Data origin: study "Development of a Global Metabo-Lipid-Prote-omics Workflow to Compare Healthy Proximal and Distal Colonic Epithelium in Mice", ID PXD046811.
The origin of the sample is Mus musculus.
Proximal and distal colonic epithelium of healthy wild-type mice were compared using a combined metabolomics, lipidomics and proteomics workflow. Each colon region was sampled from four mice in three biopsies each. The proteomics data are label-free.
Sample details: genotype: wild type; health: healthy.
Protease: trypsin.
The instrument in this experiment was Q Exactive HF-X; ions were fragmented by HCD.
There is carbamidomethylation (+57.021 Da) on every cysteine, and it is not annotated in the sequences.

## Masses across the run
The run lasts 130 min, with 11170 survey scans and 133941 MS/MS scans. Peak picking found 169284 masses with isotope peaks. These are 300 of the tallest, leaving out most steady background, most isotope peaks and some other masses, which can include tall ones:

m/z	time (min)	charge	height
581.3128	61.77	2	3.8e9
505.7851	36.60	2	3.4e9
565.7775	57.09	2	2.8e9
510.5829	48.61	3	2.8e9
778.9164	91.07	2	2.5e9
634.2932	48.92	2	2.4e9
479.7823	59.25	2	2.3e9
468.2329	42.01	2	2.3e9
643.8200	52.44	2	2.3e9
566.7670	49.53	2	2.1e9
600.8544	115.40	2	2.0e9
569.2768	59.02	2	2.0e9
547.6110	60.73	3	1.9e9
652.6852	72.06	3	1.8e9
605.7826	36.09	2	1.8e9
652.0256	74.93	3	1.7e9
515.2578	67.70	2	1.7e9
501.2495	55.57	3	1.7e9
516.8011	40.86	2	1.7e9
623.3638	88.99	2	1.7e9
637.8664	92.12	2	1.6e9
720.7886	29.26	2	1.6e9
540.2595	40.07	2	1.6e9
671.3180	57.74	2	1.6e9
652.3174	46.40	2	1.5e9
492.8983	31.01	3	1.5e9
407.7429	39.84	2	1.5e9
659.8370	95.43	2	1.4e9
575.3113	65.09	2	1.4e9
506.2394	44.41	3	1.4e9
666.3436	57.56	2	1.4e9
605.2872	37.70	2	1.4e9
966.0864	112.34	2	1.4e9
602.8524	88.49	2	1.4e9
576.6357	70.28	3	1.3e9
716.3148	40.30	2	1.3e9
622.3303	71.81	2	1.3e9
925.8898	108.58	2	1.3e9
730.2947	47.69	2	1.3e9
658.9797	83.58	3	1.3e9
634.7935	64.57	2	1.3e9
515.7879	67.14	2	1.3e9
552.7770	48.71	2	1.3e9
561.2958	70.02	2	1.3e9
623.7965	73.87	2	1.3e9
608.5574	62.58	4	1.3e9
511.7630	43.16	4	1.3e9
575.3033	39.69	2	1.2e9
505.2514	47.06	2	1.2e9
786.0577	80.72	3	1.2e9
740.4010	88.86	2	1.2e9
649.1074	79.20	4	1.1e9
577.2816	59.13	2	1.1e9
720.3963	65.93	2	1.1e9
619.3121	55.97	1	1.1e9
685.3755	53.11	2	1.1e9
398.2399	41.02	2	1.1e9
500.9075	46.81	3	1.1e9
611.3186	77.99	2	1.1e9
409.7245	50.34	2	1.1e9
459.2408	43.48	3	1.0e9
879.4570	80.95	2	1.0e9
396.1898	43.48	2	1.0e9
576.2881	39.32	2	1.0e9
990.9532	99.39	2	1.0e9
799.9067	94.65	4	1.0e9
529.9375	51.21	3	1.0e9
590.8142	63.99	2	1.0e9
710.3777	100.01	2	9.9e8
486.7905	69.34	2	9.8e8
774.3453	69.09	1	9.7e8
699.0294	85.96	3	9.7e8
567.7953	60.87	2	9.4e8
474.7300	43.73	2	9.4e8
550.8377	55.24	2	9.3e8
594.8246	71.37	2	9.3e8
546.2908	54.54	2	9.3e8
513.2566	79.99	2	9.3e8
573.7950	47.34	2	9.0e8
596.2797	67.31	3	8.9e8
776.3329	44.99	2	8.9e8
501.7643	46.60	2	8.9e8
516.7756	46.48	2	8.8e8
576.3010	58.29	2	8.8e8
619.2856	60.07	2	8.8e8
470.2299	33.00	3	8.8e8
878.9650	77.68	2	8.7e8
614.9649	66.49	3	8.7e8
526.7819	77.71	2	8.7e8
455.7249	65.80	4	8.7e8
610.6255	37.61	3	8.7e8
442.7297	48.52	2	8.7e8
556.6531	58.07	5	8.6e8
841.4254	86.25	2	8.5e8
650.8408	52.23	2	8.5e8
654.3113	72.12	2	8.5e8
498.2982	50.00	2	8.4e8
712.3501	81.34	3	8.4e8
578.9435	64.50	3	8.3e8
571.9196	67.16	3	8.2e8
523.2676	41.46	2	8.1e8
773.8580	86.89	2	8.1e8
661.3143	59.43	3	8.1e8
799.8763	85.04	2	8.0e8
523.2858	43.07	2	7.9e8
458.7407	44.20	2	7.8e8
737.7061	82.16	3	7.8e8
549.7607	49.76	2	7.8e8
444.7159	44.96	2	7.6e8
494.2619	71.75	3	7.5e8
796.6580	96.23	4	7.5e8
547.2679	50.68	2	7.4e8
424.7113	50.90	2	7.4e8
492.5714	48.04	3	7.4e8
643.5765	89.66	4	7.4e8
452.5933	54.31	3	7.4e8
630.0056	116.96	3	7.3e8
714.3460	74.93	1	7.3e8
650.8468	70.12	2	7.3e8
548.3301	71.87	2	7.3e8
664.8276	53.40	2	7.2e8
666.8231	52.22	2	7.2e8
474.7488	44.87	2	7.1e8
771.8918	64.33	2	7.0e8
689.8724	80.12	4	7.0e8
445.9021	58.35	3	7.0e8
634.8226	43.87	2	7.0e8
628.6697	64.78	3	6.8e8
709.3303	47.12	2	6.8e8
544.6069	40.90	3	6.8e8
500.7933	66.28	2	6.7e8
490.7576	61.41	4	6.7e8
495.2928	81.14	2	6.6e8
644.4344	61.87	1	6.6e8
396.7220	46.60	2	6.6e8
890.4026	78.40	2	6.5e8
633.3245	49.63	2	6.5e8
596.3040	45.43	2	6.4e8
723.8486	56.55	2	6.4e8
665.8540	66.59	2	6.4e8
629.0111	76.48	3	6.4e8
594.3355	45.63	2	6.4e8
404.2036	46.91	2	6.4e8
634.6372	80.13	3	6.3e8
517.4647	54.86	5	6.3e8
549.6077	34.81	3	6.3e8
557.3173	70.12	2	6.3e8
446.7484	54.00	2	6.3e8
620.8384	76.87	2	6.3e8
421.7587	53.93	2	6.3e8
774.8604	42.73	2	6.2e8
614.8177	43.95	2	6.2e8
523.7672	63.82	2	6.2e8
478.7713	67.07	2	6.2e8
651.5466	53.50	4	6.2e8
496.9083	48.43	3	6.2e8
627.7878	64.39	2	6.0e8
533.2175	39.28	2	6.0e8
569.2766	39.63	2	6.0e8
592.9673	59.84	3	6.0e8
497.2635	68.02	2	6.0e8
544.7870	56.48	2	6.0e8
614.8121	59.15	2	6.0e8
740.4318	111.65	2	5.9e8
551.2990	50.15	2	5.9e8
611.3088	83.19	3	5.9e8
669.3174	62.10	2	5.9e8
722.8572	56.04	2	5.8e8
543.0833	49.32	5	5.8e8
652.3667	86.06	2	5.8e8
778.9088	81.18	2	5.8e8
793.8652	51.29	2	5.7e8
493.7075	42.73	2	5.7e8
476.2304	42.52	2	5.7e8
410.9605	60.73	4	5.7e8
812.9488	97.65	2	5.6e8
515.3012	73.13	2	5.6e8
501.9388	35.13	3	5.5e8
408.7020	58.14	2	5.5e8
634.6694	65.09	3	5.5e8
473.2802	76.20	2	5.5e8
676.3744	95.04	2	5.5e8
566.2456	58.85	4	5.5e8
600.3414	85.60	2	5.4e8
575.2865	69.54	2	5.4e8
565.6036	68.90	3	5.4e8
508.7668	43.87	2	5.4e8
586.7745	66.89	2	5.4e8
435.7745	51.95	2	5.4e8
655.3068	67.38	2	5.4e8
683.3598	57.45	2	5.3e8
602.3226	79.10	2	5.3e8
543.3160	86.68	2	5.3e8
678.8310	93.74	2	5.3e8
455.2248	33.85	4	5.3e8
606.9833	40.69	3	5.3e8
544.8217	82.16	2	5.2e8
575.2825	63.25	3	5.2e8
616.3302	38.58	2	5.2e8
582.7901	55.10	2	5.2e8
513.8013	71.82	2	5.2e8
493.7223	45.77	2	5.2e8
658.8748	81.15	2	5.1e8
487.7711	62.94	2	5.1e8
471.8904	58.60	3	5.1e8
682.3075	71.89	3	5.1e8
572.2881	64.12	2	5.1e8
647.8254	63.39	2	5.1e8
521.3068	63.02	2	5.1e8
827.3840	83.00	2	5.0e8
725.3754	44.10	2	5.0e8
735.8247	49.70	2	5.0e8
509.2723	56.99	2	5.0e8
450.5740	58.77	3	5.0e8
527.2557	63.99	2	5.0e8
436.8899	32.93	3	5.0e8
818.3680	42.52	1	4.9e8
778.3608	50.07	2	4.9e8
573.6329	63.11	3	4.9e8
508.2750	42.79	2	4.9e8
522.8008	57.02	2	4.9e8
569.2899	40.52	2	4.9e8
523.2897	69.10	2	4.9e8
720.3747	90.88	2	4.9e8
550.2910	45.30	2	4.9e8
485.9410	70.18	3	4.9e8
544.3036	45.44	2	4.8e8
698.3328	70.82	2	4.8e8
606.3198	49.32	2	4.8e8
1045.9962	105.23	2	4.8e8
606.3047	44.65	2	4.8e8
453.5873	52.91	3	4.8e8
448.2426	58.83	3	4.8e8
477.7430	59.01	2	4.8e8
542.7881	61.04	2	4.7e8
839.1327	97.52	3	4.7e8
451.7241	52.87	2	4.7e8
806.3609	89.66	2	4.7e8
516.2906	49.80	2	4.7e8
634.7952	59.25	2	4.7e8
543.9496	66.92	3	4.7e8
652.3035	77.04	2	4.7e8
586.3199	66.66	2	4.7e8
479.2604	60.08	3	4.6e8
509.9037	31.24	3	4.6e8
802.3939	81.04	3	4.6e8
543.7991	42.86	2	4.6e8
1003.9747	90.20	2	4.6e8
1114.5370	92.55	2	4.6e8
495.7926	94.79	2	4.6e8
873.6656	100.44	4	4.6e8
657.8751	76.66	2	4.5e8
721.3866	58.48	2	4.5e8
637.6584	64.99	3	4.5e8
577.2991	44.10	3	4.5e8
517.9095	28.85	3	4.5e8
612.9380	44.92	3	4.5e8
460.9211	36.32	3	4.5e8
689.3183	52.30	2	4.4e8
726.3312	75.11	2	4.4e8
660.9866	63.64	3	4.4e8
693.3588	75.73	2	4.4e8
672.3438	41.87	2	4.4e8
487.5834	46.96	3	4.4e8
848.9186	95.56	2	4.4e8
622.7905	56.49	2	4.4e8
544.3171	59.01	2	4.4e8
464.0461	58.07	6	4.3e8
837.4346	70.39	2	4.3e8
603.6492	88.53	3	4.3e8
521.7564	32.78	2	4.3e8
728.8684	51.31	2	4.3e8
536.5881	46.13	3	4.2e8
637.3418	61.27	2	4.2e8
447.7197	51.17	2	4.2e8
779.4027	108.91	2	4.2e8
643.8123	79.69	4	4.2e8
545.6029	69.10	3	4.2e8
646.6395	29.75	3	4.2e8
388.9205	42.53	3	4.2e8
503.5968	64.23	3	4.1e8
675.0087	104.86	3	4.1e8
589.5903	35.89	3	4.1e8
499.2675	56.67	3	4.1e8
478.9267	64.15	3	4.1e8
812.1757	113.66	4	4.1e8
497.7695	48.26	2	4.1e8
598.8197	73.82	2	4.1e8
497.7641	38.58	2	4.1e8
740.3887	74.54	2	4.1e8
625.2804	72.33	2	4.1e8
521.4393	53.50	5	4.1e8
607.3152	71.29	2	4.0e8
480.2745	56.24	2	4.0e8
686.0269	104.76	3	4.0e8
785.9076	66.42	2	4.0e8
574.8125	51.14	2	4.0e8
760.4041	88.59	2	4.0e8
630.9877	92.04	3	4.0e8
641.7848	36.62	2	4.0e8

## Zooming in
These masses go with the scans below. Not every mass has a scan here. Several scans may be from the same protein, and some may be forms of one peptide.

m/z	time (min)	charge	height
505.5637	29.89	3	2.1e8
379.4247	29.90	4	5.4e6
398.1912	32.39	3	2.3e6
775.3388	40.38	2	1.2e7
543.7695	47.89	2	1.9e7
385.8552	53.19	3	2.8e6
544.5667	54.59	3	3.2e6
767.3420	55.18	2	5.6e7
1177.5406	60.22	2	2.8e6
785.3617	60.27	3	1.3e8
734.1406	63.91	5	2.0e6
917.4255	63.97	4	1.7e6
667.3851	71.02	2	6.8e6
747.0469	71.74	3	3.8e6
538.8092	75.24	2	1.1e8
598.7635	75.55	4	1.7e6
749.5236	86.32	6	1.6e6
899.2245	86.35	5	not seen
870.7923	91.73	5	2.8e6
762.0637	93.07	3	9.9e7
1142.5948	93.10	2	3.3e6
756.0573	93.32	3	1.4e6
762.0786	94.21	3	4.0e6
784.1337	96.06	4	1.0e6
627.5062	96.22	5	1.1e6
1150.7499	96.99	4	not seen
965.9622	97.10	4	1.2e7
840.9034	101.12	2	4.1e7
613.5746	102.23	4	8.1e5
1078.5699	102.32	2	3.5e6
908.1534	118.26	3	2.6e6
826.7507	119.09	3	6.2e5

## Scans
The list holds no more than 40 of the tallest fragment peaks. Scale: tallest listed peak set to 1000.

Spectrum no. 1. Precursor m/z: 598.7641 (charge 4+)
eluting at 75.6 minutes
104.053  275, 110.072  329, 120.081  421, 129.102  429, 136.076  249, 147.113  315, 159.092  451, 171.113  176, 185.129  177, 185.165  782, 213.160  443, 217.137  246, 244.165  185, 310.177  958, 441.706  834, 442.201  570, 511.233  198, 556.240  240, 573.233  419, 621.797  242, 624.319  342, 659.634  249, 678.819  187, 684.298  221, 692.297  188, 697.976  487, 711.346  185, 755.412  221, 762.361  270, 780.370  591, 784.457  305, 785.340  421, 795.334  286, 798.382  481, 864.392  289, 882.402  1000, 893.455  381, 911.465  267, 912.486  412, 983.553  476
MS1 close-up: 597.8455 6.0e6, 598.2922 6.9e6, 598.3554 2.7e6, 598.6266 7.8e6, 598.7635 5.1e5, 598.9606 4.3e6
Peptide: GGWDSRDDFNSGYRDDFLGGR [60%]
Fragment assignments: imm. F at 120.08; imm. Y at 136.08; imm. W at 159.09; y11++ at 621.80; y17+++ at 659.63; y12++ at 678.82; y18+++ at 697.98
Likely co-fragmented peptide: MLEHLSSLPTQMDYK/3 at m/z 598.29, with y1 at 147.11; y2 at 310.18; b4 at 511.23; y4 at 556.24; b5 at 624.32; y5 at 684.30; b6 at 711.35; b7 at 798.38; y7 at 882.40; b8 at 911.47

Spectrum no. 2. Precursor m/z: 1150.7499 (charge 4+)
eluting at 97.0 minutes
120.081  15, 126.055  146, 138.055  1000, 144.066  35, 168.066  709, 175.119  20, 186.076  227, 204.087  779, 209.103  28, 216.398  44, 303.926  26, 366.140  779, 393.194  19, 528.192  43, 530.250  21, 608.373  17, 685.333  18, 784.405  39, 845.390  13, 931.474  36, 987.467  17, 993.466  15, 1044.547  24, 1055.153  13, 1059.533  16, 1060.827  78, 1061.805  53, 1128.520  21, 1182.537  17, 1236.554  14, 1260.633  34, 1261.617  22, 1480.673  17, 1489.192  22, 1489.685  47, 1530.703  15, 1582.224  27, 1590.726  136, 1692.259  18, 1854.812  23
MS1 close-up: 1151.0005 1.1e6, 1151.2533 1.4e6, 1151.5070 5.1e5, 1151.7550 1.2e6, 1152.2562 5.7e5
Peptide: HAELSFVFLTDGVTGN(+1622.58)DSLEESVHSMR [90%]
Fragment assignments: imm. F at 120.08; HexNAc fragment at 138.06; HexNAc fragment at 144.07; HexNAc-2H2O at 168.07; y1 at 175.12; HexNAc-H2O at 186.08; HexNAc at 204.09; b2 at 209.10; HexHexNAc at 366.14; y3 at 393.19; Hex2HexNAc at 528.19; y4 at 530.25; b6 at 685.33; b7 at 784.41; y7 at 845.39; b8 at 931.47; b19-H2O++ at 993.47; b9 at 1044.55; Y1+++ at 1060.83; Y2+++ at 1128.52; Y3+++ at 1182.54; Y4+++ at 1236.55; b11 at 1260.63; Y0++ at 1489.19; Y0++ iso1 at 1489.69; Y1++ at 1590.73; Y2++ at 1692.26

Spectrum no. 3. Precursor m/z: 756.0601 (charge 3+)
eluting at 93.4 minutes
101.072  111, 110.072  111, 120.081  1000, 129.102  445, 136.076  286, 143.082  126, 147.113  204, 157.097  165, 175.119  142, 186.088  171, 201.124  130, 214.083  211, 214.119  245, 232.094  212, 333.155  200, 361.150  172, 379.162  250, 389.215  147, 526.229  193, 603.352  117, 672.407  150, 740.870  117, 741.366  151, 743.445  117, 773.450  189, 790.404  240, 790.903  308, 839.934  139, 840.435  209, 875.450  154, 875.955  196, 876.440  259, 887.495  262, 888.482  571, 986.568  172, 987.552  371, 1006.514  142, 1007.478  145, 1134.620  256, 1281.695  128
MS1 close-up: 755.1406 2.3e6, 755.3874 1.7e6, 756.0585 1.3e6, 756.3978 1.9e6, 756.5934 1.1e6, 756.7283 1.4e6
Peptide: GVVNFAVVIT(-18.01)DGHVTGSPCGGIK [20%] / GVVNFAVVITD(-18.01)GHVTGSPCGGIK [15%]
Fragment assignments under the best match: imm. H at 110.07; imm. F at 120.08; a2 at 129.10; y1 at 147.11; b2 at 157.10; internal NFA at 333.16; y15++ at 740.87; y15++ iso1 at 741.37; y16++ at 790.40; y16++ iso1 at 790.90; y17++ at 839.93; y17++ iso1 at 840.44; y18++ at 875.45; y18++ iso1 at 875.96; y9 at 876.44

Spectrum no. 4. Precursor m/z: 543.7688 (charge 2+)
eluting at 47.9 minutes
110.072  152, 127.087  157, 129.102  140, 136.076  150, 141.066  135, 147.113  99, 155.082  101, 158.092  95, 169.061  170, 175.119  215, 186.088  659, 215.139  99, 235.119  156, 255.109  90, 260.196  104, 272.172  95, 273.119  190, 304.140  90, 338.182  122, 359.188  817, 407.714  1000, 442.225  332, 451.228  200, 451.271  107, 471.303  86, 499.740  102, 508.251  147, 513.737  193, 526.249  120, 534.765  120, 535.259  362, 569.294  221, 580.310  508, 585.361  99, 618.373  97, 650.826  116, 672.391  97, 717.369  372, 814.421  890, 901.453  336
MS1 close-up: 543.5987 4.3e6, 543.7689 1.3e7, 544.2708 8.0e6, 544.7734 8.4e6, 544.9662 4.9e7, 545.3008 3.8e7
Peptide: ANSPHELYR [99%]
Fragment assignments: imm. H at 110.07; imm. Y at 136.08; a2 at 158.09; b2-NH3 at 169.06; y1 at 175.12; b2 at 186.09; internal PH at 235.12; b3-H2O at 255.11; b3 at 273.12; y2 at 338.18; y5++ at 359.19; y6++ at 407.71; y7-H2O++ at 442.23; y7++ at 451.23; y3 at 451.27; y8-NH3++ at 499.74; y8++ at 508.25; p-H2O++ at 534.77; p-NH3++ at 535.26; y4 at 580.31; y5 at 717.37; y6 at 814.42; y7 at 901.45

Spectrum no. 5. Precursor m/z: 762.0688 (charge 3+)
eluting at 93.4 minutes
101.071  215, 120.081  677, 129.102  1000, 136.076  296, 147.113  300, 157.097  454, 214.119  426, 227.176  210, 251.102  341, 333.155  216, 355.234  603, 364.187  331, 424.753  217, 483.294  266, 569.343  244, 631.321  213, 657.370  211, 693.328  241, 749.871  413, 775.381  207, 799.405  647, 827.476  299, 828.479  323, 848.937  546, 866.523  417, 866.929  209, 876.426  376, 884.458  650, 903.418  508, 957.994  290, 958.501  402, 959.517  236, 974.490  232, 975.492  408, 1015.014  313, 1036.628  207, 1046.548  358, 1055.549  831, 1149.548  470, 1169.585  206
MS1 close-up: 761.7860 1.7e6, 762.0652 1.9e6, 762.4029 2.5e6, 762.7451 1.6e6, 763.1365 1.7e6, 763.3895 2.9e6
Peptide: GVVNFAVVITDGHVTGSPCGGIK [90%]
Fragment assignments: imm. F at 120.08; a2 at 129.10; y1 at 147.11; b2 at 157.10; internal VN at 214.12; internal NFA at 333.16; y6 at 631.32; y14++ at 693.33; y15++ at 749.87; y8 at 775.38; y16++ at 799.41; y17++ at 848.94; y9 at 876.43; y18++ at 884.46; y19++ at 957.99; y19++ iso1 at 958.50; y10 at 975.49; y20++ at 1015.01; y21-H2O++ at 1055.55; y12 at 1169.59

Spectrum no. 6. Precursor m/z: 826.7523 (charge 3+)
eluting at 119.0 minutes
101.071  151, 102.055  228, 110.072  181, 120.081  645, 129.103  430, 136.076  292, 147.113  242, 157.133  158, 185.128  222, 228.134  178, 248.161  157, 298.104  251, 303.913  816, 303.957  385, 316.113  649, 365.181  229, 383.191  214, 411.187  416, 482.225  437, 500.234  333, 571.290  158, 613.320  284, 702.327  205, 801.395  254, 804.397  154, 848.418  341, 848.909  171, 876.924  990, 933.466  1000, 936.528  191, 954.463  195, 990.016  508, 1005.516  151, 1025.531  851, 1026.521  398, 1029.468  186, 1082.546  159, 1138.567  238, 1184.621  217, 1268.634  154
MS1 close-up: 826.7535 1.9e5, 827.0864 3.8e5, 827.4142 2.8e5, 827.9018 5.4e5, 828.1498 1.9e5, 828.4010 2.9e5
Peptide: EGEIAILGGIEEESDKLWNFTK [90%]
Fragment assignments: a1 at 102.06; imm. F at 120.08; y1-H2O at 129.10; y1 at 147.11; internal IA-CO at 157.13; internal IA at 185.13; internal LGG at 228.13; y2 at 248.16; b3-H2O at 298.10; b3 at 316.11; b4-H2O at 411.19; b5-H2O at 482.23; b5 at 500.23; b6 at 613.32; y14++ at 848.42; y15++ at 876.92; y16++ at 933.47; y7 at 936.53; y17++ at 990.02; y18++ at 1025.53

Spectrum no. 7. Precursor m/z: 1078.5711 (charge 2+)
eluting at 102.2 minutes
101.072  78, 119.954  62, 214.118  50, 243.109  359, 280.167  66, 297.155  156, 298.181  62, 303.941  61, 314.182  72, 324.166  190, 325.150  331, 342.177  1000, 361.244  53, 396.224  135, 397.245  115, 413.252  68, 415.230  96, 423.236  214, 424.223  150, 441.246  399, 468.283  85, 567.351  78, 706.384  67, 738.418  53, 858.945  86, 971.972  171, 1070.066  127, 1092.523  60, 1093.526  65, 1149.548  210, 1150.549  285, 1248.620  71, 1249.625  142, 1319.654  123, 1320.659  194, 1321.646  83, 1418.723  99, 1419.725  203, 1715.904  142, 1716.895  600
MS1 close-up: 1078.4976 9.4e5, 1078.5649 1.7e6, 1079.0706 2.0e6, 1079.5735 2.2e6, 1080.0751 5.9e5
Peptide: QNVVPTVVAVGGDVDMDVLTK [99%]
Fragment assignments: a1 at 101.07; internal NV at 214.12; b2 at 243.11; a3 at 314.18; b3-H2O at 324.17; b3-NH3 at 325.15; b3 at 342.18; y3 at 361.24; internal VVPT at 397.25; a4 at 413.25; b4-H2O at 423.24; b4-NH3 at 424.22; b4 at 441.25; internal PTVVA at 468.28; internal PTVVAV at 567.35; y6 at 706.38; b7 at 738.42; p-NH3++ at 1070.07; y10 at 1092.52; y10 iso1 at 1093.53; y11 at 1149.55; y11 iso1 at 1150.55; y12 at 1248.62; y13 at 1319.65; y13 iso1 at 1320.66; y14 at 1418.72; y17 at 1715.90

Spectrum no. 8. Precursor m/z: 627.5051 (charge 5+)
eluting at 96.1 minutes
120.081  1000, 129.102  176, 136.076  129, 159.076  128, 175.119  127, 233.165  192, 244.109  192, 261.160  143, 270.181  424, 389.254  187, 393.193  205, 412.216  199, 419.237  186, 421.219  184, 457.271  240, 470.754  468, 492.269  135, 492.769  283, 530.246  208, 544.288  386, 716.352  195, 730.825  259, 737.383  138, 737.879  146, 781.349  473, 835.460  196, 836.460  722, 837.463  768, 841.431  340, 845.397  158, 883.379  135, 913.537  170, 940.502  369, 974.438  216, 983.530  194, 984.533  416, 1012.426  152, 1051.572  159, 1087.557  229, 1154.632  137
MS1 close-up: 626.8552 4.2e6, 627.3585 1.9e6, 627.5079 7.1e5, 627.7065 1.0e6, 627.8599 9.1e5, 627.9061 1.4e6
Peptide: RHAELSFVFLTDGVTGNDSLEESVHSMR [90%]
Fragment assignments: imm. F at 120.08; internal TG at 159.08; y1 at 175.12; internal FL-CO at 233.17; internal FL at 261.16; y3 at 393.19; b7-H2O++ at 412.22; b7++ at 421.22; b8++ at 470.75; y4 at 530.25; b9++ at 544.29; y6 at 716.35; y13++ at 730.83; b13++ at 737.38; b13++ iso1 at 737.88; y14++ at 781.35; b7 at 841.43; y7 at 845.40; b8 at 940.50; y8 at 974.44

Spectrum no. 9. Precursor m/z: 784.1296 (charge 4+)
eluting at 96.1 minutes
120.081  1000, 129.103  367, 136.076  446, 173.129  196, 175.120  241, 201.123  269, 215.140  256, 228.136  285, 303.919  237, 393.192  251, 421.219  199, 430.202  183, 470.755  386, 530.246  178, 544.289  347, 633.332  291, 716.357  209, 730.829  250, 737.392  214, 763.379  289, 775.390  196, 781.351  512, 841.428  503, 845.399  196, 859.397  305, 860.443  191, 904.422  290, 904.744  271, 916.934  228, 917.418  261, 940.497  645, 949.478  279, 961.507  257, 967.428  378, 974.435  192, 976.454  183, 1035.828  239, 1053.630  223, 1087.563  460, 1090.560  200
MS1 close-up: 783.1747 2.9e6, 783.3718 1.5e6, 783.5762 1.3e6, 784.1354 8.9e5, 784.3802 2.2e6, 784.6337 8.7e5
Same neutral mass as scan 8, in a different charge state and at about the same time. The peaks in common include scan 8's y1, y3, y4, y6, y7, y8, y13++ and y14++.
Peptide: RHAELSFVFLTDGVTGNDSLEESVHSMR [99%]
Fragment assignments: imm. F at 120.08; internal LS-CO at 173.13; y1 at 175.12; internal LS at 201.12; internal LT at 215.14; y3 at 393.19; b7++ at 421.22; b8++ at 470.76; y4 at 530.25; b9++ at 544.29; y6 at 716.36; y13++ at 730.83; b13++ at 737.39; y14++ at 781.35; b7 at 841.43; y7 at 845.40; y16++ at 859.40; b8 at 940.50; y18++ at 967.43; y8 at 974.44; b9 at 1087.56

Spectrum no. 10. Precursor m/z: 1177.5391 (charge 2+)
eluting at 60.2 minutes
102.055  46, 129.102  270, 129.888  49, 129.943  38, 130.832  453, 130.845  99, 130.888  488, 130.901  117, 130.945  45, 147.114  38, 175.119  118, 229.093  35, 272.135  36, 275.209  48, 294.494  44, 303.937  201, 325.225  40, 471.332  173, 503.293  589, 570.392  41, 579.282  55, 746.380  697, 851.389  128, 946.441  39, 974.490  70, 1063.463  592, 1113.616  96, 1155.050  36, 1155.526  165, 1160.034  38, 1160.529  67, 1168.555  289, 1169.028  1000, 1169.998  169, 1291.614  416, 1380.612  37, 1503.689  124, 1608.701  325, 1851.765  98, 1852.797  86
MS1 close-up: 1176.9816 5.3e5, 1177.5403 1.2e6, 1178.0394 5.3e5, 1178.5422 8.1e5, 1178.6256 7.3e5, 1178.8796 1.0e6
Peptide: NNYATMRPDSTEIDQDTINR [90%]
Fragment assignments: imm. E at 102.06; y1 at 175.12; b2 at 229.09; y2-NH3 at 272.14; y4 at 503.29; y6 at 746.38; b7 at 851.39; y16++ at 946.44; y8 at 974.49; b9 at 1063.46; p-NH3++ at 1169.03; y11 at 1291.61; y13 at 1503.69; b14 at 1608.70; b16 at 1851.77

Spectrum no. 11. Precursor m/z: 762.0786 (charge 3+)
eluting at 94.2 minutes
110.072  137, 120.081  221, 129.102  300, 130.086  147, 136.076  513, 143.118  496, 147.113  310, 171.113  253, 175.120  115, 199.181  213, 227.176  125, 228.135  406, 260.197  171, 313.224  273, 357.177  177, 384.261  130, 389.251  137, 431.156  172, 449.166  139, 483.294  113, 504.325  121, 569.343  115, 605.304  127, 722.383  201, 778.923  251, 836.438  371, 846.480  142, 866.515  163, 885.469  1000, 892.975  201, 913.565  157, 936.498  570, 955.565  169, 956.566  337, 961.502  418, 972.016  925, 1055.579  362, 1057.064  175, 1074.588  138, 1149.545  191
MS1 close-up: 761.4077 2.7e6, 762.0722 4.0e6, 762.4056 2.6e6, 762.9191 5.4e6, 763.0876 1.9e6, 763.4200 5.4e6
Peptide: unassigned

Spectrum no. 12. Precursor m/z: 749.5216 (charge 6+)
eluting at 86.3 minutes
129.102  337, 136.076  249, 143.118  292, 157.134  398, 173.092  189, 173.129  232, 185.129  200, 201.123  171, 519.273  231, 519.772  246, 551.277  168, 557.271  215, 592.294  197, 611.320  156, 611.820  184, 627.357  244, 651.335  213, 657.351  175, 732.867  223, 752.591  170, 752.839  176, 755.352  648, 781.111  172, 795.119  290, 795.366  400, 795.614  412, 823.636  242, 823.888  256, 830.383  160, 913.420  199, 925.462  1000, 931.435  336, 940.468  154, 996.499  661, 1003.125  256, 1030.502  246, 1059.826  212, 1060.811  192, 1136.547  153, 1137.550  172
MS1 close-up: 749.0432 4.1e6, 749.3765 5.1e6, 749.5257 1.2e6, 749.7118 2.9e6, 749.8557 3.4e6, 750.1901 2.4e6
Peptide: ALCDRDVTVTAIGIGDM(+15.99)FHETHESENLYSIACDKPQQVR [90%]
Fragment assignments: imm. Y at 136.08; a2 at 157.13; b2 at 185.13; y9++ at 551.28; b10-H2O++ at 557.27; y5 at 627.36; y11++ at 651.34; y12++ at 732.87; b7 at 830.38; b8-H2O at 913.42; b8 at 931.44; b9 at 1030.50; y27+++ at 1059.83

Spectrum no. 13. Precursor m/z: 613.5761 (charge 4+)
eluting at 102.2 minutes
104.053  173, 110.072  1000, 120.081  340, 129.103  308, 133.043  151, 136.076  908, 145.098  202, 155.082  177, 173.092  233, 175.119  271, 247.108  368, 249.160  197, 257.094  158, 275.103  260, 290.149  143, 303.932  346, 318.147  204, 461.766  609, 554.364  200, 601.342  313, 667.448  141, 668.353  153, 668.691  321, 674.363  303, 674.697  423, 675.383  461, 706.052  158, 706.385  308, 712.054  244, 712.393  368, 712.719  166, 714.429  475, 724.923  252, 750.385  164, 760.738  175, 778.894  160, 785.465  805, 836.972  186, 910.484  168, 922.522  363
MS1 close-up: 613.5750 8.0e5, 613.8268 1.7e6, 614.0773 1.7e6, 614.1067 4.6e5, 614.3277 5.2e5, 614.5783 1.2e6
Peptide: ATYLNS(-18.01)FSHVGTGIVHAINNVVR [55%] / ATYLNSFS(-18.01)HVGTGIVHAINNVVR [15%] / AT(-18.01)YLNSFSHVGTGIVHAINNVVR [5%]
Fragment assignments under the best match: imm. H at 110.07; imm. F at 120.08; imm. Y at 136.08; a2 at 145.10; b2-H2O at 155.08; b2 at 173.09; y1 at 175.12; b3-H2O at 318.15; y8++ at 461.77; y5 at 601.34; y19+++ at 668.35; y19+++ iso1 at 668.69; y13++ at 675.38; y20+++ at 706.05; y20+++ iso1 at 706.39; y6 at 714.43; y14++ at 724.92; y7 at 785.47; y16++ at 836.97; y8 at 922.52

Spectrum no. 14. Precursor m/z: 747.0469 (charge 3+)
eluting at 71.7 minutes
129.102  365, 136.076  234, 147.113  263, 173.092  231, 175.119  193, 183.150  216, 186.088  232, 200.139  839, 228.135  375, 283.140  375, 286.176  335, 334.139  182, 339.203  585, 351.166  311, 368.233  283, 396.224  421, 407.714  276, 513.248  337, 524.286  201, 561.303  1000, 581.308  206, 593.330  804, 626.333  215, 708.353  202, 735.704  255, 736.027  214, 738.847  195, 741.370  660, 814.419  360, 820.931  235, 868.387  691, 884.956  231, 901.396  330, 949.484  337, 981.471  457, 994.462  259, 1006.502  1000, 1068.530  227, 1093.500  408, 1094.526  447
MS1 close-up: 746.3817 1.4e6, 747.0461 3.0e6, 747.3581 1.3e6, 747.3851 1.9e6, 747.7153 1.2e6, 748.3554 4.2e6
Against scan 4, this peptide measures about 1152.60 Da heavier. Shared peaks include that scan's y1, y6 and y6++.
Peptide: NLNEQGLRDIANSPHELYR [90%]
Fragment assignments: imm. Y at 136.08; y1 at 175.12; a2 at 200.14; b2 at 228.14; y6++ at 407.71; p-NH3+++ at 741.37; y6 at 814.42; y14++ at 820.93; y15++ at 884.96; y16++ at 949.48; y17++ at 1006.50; y9-H2O at 1068.53

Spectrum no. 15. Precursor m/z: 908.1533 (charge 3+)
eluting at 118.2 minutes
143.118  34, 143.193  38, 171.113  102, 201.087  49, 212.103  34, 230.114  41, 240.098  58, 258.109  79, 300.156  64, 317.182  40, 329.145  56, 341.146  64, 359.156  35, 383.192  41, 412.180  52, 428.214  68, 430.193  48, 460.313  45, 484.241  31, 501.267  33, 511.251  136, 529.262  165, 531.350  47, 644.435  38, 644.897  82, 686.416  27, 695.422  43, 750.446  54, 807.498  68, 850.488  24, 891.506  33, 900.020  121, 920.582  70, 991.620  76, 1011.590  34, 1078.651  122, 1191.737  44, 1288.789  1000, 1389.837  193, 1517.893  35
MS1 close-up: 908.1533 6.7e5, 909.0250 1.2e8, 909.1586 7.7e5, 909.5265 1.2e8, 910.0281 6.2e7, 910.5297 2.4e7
Peptide: unidentified

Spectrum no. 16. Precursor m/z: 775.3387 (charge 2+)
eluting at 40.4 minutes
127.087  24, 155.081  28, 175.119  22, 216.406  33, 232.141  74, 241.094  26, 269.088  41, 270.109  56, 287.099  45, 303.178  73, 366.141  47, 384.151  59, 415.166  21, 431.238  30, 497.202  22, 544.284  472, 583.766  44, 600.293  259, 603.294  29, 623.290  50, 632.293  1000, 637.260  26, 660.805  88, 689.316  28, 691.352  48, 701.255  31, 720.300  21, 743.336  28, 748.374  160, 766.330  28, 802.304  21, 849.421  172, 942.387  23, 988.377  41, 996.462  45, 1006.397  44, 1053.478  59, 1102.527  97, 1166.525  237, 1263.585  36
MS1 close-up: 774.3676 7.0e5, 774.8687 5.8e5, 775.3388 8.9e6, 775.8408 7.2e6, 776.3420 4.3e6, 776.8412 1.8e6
Peptide: GGPDDRGM(+15.99)GGSRESR [60%]
Fragment assignments: y1 at 175.12; b7-H2O at 637.26; y6 at 691.35; y7 at 748.37; p-H2O++ at 766.33; b8 at 802.30

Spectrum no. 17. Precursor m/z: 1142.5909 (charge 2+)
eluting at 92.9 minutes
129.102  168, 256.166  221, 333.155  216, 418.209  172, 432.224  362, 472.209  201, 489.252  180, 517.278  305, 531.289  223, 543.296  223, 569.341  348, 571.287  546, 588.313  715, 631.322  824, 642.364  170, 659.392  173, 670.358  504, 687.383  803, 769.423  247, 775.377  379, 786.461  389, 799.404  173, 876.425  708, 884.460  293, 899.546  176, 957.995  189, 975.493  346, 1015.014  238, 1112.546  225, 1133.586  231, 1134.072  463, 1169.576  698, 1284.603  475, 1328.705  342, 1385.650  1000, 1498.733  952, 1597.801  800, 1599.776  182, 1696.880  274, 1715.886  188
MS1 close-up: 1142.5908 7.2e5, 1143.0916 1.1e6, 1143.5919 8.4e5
The same neutral mass as scan 5, in a different charge state and at about the same time. The peaks in common include scan 5's y8, y9, y10, y12, y16++, y18++, y19++ and y20++.
Peptide: GVVNFAVVITDGHVTGSPCGGIK [99%]
Fragment assignments: a2 at 129.10; b3 at 256.17; internal NFA at 333.16; internal VNFA at 432.22; b5 at 517.28; b6-NH3 at 571.29; b6 at 588.31; y6 at 631.32; a7 at 659.39; b7-NH3 at 670.36; b7 at 687.38; b8-NH3 at 769.42; y8 at 775.38; y16++ at 799.40; y9 at 876.43; y18++ at 884.46; y19++ at 958.00; y10 at 975.49; y20++ at 1015.01; y11 at 1112.55; p-H2O++ at 1133.59; p-NH3++ at 1134.07; y12 at 1169.58; y13 at 1284.60; y14 at 1385.65; y15 at 1498.73; y16 at 1597.80; y17 at 1696.88

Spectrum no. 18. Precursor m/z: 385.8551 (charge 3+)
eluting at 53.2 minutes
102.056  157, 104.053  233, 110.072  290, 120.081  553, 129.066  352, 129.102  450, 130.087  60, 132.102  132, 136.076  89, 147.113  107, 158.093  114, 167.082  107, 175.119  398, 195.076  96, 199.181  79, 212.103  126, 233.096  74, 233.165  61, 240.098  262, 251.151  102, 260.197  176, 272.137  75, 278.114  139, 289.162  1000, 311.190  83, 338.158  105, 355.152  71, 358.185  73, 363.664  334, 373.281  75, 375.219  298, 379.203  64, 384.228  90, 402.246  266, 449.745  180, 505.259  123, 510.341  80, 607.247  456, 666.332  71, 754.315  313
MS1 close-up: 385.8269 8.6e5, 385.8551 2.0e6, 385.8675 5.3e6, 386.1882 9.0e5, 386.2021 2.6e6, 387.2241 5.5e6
Peptide: GYRDDFLGGR [90%]
Fragment assignments: imm. F at 120.08; imm. Y at 136.08; y1-NH3 at 158.09; y1 at 175.12; y3-NH3 at 272.14; y3 at 289.16; y4 at 402.25; b5 at 607.25; b6 at 754.32

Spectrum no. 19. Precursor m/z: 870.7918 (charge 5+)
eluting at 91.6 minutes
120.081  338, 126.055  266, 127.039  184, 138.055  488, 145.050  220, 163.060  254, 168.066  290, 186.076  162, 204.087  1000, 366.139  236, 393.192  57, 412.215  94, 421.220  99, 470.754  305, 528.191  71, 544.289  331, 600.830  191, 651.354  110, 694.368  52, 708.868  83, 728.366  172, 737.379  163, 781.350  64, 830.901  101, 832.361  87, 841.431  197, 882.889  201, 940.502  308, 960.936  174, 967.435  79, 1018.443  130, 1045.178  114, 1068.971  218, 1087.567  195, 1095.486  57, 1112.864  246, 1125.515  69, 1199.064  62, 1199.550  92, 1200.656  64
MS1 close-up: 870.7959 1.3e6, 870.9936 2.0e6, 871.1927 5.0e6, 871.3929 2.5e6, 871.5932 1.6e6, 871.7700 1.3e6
Peptide: RHAELSFVFLTDGVTGN(+1216.42)DSLEESVHSMR [90%]
Fragment assignments: imm. F at 120.08; HexNAc fragment at 138.06; HexNAc-2H2O at 168.07; HexNAc-H2O at 186.08; HexNAc at 204.09; HexHexNAc at 366.14; y3 at 393.19; b7-H2O++ at 412.22; b7++ at 421.22; b8++ at 470.75; Hex2HexNAc at 528.19; b9++ at 544.29; b10++ at 600.83; b11++ at 651.35; b6 at 694.37; b12++ at 708.87; b13++ at 737.38; y14++ at 781.35; b7 at 841.43; b8 at 940.50; y18++ at 967.44; Y0+++ at 1045.18; b9 at 1087.57; Y1+++ at 1112.86; b10 at 1200.66

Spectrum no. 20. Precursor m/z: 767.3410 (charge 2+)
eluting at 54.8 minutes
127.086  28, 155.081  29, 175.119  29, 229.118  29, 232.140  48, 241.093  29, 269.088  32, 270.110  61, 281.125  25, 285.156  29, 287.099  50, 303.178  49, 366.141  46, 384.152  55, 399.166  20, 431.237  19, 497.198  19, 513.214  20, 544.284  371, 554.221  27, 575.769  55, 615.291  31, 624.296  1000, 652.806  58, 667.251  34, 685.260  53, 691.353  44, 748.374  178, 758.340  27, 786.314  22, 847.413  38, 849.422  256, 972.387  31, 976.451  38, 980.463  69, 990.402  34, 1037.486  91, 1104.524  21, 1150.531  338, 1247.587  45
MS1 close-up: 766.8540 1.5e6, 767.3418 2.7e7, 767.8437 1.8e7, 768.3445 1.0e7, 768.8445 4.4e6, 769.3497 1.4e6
Peptide: GGPDDRGMGGSRESR [60%]
Fragment assignments: y1 at 175.12; y6 at 691.35; y7 at 748.37; p-H2O++ at 758.34; b8 at 786.31

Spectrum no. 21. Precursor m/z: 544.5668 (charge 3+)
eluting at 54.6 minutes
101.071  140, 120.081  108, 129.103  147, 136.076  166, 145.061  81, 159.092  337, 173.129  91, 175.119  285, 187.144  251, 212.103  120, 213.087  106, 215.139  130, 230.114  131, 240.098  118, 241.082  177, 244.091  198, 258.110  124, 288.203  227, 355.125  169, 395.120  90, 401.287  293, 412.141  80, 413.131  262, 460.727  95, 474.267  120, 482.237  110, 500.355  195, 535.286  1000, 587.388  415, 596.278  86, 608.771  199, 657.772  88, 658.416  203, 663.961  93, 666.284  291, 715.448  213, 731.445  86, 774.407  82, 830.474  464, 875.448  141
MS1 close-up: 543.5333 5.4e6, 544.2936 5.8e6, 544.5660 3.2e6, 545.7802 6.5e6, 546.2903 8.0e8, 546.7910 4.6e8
Peptide: GGWDSRDDFNSGYR [90%]
Fragment assignments: imm. F at 120.08; imm. Y at 136.08; imm. W at 159.09; y1 at 175.12; y4 at 482.24; y5 at 596.28; y10++ at 608.77; y11-NH3++ at 657.77; y11++ at 666.28

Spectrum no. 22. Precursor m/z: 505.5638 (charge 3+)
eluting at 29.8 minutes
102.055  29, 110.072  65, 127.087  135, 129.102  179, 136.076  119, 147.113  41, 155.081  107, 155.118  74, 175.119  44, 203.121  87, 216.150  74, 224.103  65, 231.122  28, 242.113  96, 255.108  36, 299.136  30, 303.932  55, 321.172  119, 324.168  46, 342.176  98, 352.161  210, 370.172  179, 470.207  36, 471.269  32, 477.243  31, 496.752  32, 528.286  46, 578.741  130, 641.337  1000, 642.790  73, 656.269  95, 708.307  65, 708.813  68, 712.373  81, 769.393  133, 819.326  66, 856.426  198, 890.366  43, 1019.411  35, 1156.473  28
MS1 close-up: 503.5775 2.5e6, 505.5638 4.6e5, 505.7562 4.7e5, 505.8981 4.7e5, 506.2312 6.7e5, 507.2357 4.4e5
Peptide: VMKHEAYGECYK [99%]
Fragment assignments: imm. E at 102.06; imm. H at 110.07; y1-H2O at 129.10; imm. Y at 136.08; y1 at 147.11; a2 at 203.12; y3 at 470.21; y9++ at 578.74; y10++ at 642.79; y5 at 656.27; y11++ at 708.31; y11++ iso1 at 708.81; y6 at 819.33; y7 at 890.37; y8 at 1019.41; y9 at 1156.47

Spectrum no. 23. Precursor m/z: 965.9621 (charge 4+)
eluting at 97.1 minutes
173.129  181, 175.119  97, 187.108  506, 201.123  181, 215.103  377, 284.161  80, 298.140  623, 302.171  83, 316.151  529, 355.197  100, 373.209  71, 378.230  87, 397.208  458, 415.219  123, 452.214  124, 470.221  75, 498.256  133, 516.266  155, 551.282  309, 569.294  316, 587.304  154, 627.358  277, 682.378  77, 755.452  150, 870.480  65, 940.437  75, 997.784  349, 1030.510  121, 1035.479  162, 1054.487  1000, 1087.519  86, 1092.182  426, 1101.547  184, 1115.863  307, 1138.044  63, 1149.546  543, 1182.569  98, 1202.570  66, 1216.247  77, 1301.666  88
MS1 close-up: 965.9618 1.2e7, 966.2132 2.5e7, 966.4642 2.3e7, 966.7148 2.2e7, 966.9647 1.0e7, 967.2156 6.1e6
Peptide: DVTVTAIGIGDMFHETHESENLYSIACDKPQQVR [99%]
Fragment assignments: internal VT-CO at 173.13; y1 at 175.12; a2 at 187.11; internal VT at 201.12; b2 at 215.10; internal TVT-H2O at 284.16; b3-H2O at 298.14; internal TVT at 302.17; b3 at 316.15; internal TVTA at 373.21; y6++ at 378.23; b4-H2O at 397.21; b4 at 415.22; b5-H2O at 498.26; b5 at 516.27; y9++ at 551.28; b6-H2O at 569.29; b6 at 587.30; y5 at 627.36; b7-H2O at 682.38; y6 at 755.45; y23+++ at 940.44; b27+++ at 997.78; y8 at 1030.51; y26+++ at 1035.48; y27+++ at 1054.49; y18++ at 1087.52; y28+++ at 1092.18; y9 at 1101.55; y29+++ at 1115.86; y19++ at 1138.04; y30+++ at 1149.55; y31+++ at 1182.57; y20++ at 1202.57; y32+++ at 1216.25; y11 at 1301.67

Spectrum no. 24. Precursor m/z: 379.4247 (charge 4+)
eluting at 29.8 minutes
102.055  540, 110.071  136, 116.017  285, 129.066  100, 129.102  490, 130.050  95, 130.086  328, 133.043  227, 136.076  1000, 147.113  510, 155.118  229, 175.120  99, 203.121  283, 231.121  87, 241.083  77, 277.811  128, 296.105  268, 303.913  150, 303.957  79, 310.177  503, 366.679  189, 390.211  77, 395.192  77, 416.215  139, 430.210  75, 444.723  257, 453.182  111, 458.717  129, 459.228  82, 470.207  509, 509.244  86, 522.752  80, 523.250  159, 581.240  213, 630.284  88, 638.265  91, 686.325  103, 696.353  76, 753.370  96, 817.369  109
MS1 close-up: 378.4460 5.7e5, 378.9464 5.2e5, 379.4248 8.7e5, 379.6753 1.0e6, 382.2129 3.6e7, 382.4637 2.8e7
Peptide: VMKHEAYGECYK [99%]
Fragment assignments: imm. E at 102.06; imm. H at 110.07; y1-H2O at 129.10; y1-NH3 at 130.09; imm. C(cam) at 133.04; imm. Y at 136.08; y1 at 147.11; a2 at 203.12; y2 at 310.18; b7++ at 430.21; y3-NH3 at 453.18; b8++ at 458.72; y3 at 470.21; y4-H2O at 581.24; y5-H2O at 638.27; b6 at 696.35

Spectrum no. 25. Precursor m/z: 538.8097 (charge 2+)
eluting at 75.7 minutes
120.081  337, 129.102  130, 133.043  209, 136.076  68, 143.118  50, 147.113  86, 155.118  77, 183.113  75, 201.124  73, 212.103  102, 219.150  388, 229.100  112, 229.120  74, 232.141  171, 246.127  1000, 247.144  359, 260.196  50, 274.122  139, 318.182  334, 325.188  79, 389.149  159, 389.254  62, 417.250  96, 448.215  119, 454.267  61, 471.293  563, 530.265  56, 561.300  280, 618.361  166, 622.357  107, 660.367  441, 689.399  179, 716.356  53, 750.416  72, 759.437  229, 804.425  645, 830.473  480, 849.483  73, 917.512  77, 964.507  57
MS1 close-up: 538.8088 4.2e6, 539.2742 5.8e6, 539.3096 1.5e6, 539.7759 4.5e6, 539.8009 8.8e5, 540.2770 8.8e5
Peptide: VFAVVITDGR [99%]
Fragment assignments: imm. F at 120.08; a2 at 219.15; y2 at 232.14; b2 at 247.14; b3 at 318.18; a4 at 389.25; b4 at 417.25; y4 at 448.22; y5 at 561.30; y6 at 660.37; y7 at 759.44; y8 at 830.47
Likely co-fragmented peptide: LDVQFSGLAK/2 at m/z 539.30, with y1 at 147.11; b2 at 229.12; y6 at 622.36; y7 at 750.42; y8 at 849.48; y9 at 964.51

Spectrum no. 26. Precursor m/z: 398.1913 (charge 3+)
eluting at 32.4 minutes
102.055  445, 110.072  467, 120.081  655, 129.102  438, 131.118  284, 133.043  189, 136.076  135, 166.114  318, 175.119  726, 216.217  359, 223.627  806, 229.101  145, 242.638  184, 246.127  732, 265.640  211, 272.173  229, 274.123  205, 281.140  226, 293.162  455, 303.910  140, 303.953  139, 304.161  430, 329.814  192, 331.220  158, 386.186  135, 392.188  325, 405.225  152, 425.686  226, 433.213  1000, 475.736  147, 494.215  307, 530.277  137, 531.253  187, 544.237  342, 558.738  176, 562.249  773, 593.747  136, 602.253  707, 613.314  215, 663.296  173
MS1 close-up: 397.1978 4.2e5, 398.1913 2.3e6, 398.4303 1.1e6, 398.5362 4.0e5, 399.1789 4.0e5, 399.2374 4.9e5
Peptide: FREPTEEER [99%]
Fragment assignments: imm. E at 102.06; imm. F at 120.08; y1 at 175.12; b4++ at 265.64; y2 at 304.16; p-H2O+++ at 392.19; a3 at 405.23; b4 at 530.28; y4-H2O at 544.24; y4 at 562.25; b5-H2O at 613.31; y5 at 663.30

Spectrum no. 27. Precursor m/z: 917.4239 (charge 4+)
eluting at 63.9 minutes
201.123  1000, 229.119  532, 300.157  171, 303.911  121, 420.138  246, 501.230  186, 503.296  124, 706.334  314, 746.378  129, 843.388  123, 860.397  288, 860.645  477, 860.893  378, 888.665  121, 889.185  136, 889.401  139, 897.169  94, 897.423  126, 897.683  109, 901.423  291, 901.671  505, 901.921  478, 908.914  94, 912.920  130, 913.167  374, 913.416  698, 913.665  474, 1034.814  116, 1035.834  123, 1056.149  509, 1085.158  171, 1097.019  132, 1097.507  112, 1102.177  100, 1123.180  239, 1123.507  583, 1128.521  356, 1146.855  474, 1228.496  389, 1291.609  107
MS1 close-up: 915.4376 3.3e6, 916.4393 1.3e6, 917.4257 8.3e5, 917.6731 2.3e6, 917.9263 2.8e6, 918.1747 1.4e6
Against scan 10, the neutral mass is about 1312.60 Da heavier. The peaks in common include scan 10's y4, y6 and y11.
Peptide: DIANSPHELYRN(+0.98)NYATM(+15.99)RPDSTEIDQDTINR [50%] / DIANSPHELYRN(+0.98)NYATMRP(+15.99)DSTEIDQDTINR [25%]
Fragment assignments under the best match: a2 at 201.12; b2 at 229.12; b3 at 300.16; b5 at 501.23; y4 at 503.30; b12++ at 706.33; y6 at 746.38; y7-H2O at 843.39; y29++++ at 860.40; y29++++ iso1 at 860.65; y29++++ iso2 at 860.89; y30++++ at 888.67; y22+++ at 897.42; p-CH4SO++++ at 901.42; p-CH4SO++++ iso1 at 901.67; p-CH4SO++++ iso2 at 901.92; p-H2O++++ at 912.92; p-NH3++++ at 913.17; p-NH3++++ iso1 at 913.42; p-NH3++++ iso2 at 913.67; y26+++ at 1056.15; y27+++ at 1085.16; y28+++ at 1123.18; b10-NH3 at 1123.51; y19++ at 1128.52; y29+++ at 1146.86; y11 at 1291.61

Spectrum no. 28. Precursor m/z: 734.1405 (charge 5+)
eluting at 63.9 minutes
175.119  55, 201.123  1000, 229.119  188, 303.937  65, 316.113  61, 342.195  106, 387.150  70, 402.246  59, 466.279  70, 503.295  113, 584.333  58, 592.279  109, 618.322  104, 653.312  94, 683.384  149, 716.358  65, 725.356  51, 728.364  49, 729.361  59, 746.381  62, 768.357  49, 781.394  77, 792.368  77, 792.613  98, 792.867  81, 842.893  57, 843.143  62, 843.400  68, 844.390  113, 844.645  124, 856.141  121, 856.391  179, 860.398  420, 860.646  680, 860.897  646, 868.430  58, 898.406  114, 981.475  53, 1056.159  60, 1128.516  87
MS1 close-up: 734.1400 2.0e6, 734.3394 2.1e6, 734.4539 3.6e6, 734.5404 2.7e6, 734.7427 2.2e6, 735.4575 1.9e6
Peptide: DIANSPHELYRN(+0.98)NYATM(+15.99)RPDSTEIDQDTINR [30%] / DIAN(+0.98)SPHELYRNNYATM(+15.99)RPDSTEIDQDTINR [20%] / DIAN(+0.98)SPHELYRNNYATMRP(+15.99)DSTEIDQDTINR [10%] / DIANSPHELYRNNYATM(+15.99)RPDSTEIDQDTINR with an M+1 precursor [10%]
Fragment assignments under the best match: y1 at 175.12; a2 at 201.12; b2 at 229.12; y3 at 402.25; y4 at 503.30; y5 at 618.32; y6-H2O at 728.36; y6-NH3 at 729.36; y6 at 746.38; y7-H2O at 843.40; b23+++ at 898.41; y26+++ at 1056.16; y19++ at 1128.52

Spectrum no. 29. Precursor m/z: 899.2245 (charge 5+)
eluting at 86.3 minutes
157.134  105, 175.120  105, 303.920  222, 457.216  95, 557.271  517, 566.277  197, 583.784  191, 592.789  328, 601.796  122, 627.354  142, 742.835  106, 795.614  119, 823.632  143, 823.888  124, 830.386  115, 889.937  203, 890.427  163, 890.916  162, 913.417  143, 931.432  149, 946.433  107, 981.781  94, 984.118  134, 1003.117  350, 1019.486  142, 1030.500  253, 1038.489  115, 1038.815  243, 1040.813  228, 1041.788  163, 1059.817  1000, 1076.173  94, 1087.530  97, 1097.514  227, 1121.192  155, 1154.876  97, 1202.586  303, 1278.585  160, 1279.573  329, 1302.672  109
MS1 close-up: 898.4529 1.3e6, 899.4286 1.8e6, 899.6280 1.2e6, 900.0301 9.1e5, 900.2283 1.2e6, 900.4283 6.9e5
Same neutral mass as scan 12, in a different charge state and at about the same time. Recurring here: scan 12's b7, b8, b9, y5 and y27+++.
Peptide: ALCDRDVTVTAIGIGDM(+15.99)FHETHESENLYSIACDKPQQVR [90%]
Fragment assignments: a2 at 157.13; y1 at 175.12; b8-H2O++ at 457.22; b10-H2O++ at 557.27; b10++ at 566.28; b11-H2O++ at 592.79; b11++ at 601.80; y5 at 627.35; b7 at 830.39; b8-H2O at 913.42; b8 at 931.43; y24+++ at 984.12; y25+++ at 1003.12; b9 at 1030.50; y26+++ at 1040.81; y27+++ at 1059.82; y18++ at 1087.53; y28+++ at 1097.51; y29+++ at 1121.19; b31+++ at 1154.88; b11 at 1202.59

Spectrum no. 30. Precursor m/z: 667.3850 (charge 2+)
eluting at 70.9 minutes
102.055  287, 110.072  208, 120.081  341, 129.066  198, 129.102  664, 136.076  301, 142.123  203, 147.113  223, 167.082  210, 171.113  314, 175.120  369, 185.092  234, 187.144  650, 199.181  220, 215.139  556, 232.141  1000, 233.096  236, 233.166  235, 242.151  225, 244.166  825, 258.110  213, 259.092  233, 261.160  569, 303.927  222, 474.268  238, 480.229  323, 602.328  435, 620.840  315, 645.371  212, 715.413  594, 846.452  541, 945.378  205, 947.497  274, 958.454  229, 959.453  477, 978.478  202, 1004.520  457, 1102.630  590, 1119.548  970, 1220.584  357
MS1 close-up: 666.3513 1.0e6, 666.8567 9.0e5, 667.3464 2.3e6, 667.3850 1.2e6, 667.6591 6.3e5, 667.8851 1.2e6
Peptide: TRVFAVVITDGR [60%]
Fragment assignments: imm. F at 120.08; y1 at 175.12; y2 at 232.14; b10 at 1102.63

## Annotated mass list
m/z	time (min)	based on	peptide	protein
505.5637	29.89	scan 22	VMKHEAYGECYK	Col6a2
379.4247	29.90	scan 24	VMKHEAYGECYK	Col6a2
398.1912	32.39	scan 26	FREPTEEER	Eif4h
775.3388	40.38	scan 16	GGPDDRGM(+15.99)GGSRESR (uncertain)	Eif4h, if the peptide is right
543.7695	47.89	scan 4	ANSPHELYR	Col6a2
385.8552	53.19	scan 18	GYRDDFLGGR	Eif4h
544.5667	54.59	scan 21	GGWDSRDDFNSGYR	Eif4h
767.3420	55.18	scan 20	GGPDDRGMGGSRESR (uncertain)	Eif4h, if the peptide is right
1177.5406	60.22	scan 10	NNYATMRPDSTEIDQDTINR	Col6a2
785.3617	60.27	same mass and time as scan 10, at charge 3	NNYATMRPDSTEIDQDTINR	Col6a2
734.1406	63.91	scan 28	DIANSPHELYRN(+0.98)NYATM(+15.99)RPDSTEIDQDTINR (only a guess)	Col6a2, if the peptide is right
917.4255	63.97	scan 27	DIANSPHELYRN(+0.98)NYATM(+15.99)RPDSTEIDQDTINR (uncertain)	Col6a2, if the peptide is right
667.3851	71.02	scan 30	TRVFAVVITDGR (uncertain)	Col6a2, if the peptide is right
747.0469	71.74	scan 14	NLNEQGLRDIANSPHELYR	Col6a2
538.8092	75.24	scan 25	VFAVVITDGR	Col6a2
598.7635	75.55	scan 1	GGWDSRDDFNSGYRDDFLGGR (uncertain)	Eif4h, if the peptide is right
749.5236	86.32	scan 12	ALCDRDVTVTAIGIGDM(+15.99)FHETHESENLYSIACDKPQQVR	Col6a2
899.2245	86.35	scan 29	ALCDRDVTVTAIGIGDM(+15.99)FHETHESENLYSIACDKPQQVR	Col6a2
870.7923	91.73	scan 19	RHAELSFVFLTDGVTGN(+1216.42)DSLEESVHSMR	Col6a2
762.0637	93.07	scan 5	GVVNFAVVITDGHVTGSPCGGIK	Col6a2
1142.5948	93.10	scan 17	GVVNFAVVITDGHVTGSPCGGIK	Col6a2
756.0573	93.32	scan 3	GVVNFAVVIT(-18.01)DGHVTGSPCGGIK (only a guess)	Col6a2, if the peptide is right
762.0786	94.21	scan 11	unknown	-
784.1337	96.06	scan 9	RHAELSFVFLTDGVTGNDSLEESVHSMR	Col6a2
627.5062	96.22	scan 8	RHAELSFVFLTDGVTGNDSLEESVHSMR	Col6a2
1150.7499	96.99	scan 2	HAELSFVFLTDGVTGN(+1622.58)DSLEESVHSMR	Col6a2
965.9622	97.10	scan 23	DVTVTAIGIGDMFHETHESENLYSIACDKPQQVR	Col6a2
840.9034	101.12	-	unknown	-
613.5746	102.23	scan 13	ATYLNS(-18.01)FSHVGTGIVHAINNVVR (uncertain)	Col6a2, if the peptide is right
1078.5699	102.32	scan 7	QNVVPTVVAVGGDVDMDVLTK	Col6a2
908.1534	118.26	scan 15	unknown	-
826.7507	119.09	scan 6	EGEIAILGGIEEESDKLWNFTK	Crlf3

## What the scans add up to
- Scans 2, 4, 5, 7, 8, 9, 10, 12, 14, 17, 19, 22, 23, 24, 25 and 29: 11 peptides of Collagen alpha-2(VI) chain (Col6a2, Q02788). These scans cover residues 167-189, 210-248, 252-263, 740-749, 761-799, 953-980 and 982-1002 of its 1034 residues. Scans 3, 13, 27, 28 and 30 may belong here too.
- Scans 18, 21 and 26: 3 peptides of Eukaryotic translation initiation factor 4H (Eif4h, Q9WUK2). These scans cover residues 146-166 and 197-205 of its 248 residues. Scans 1, 16 and 20 may belong here too.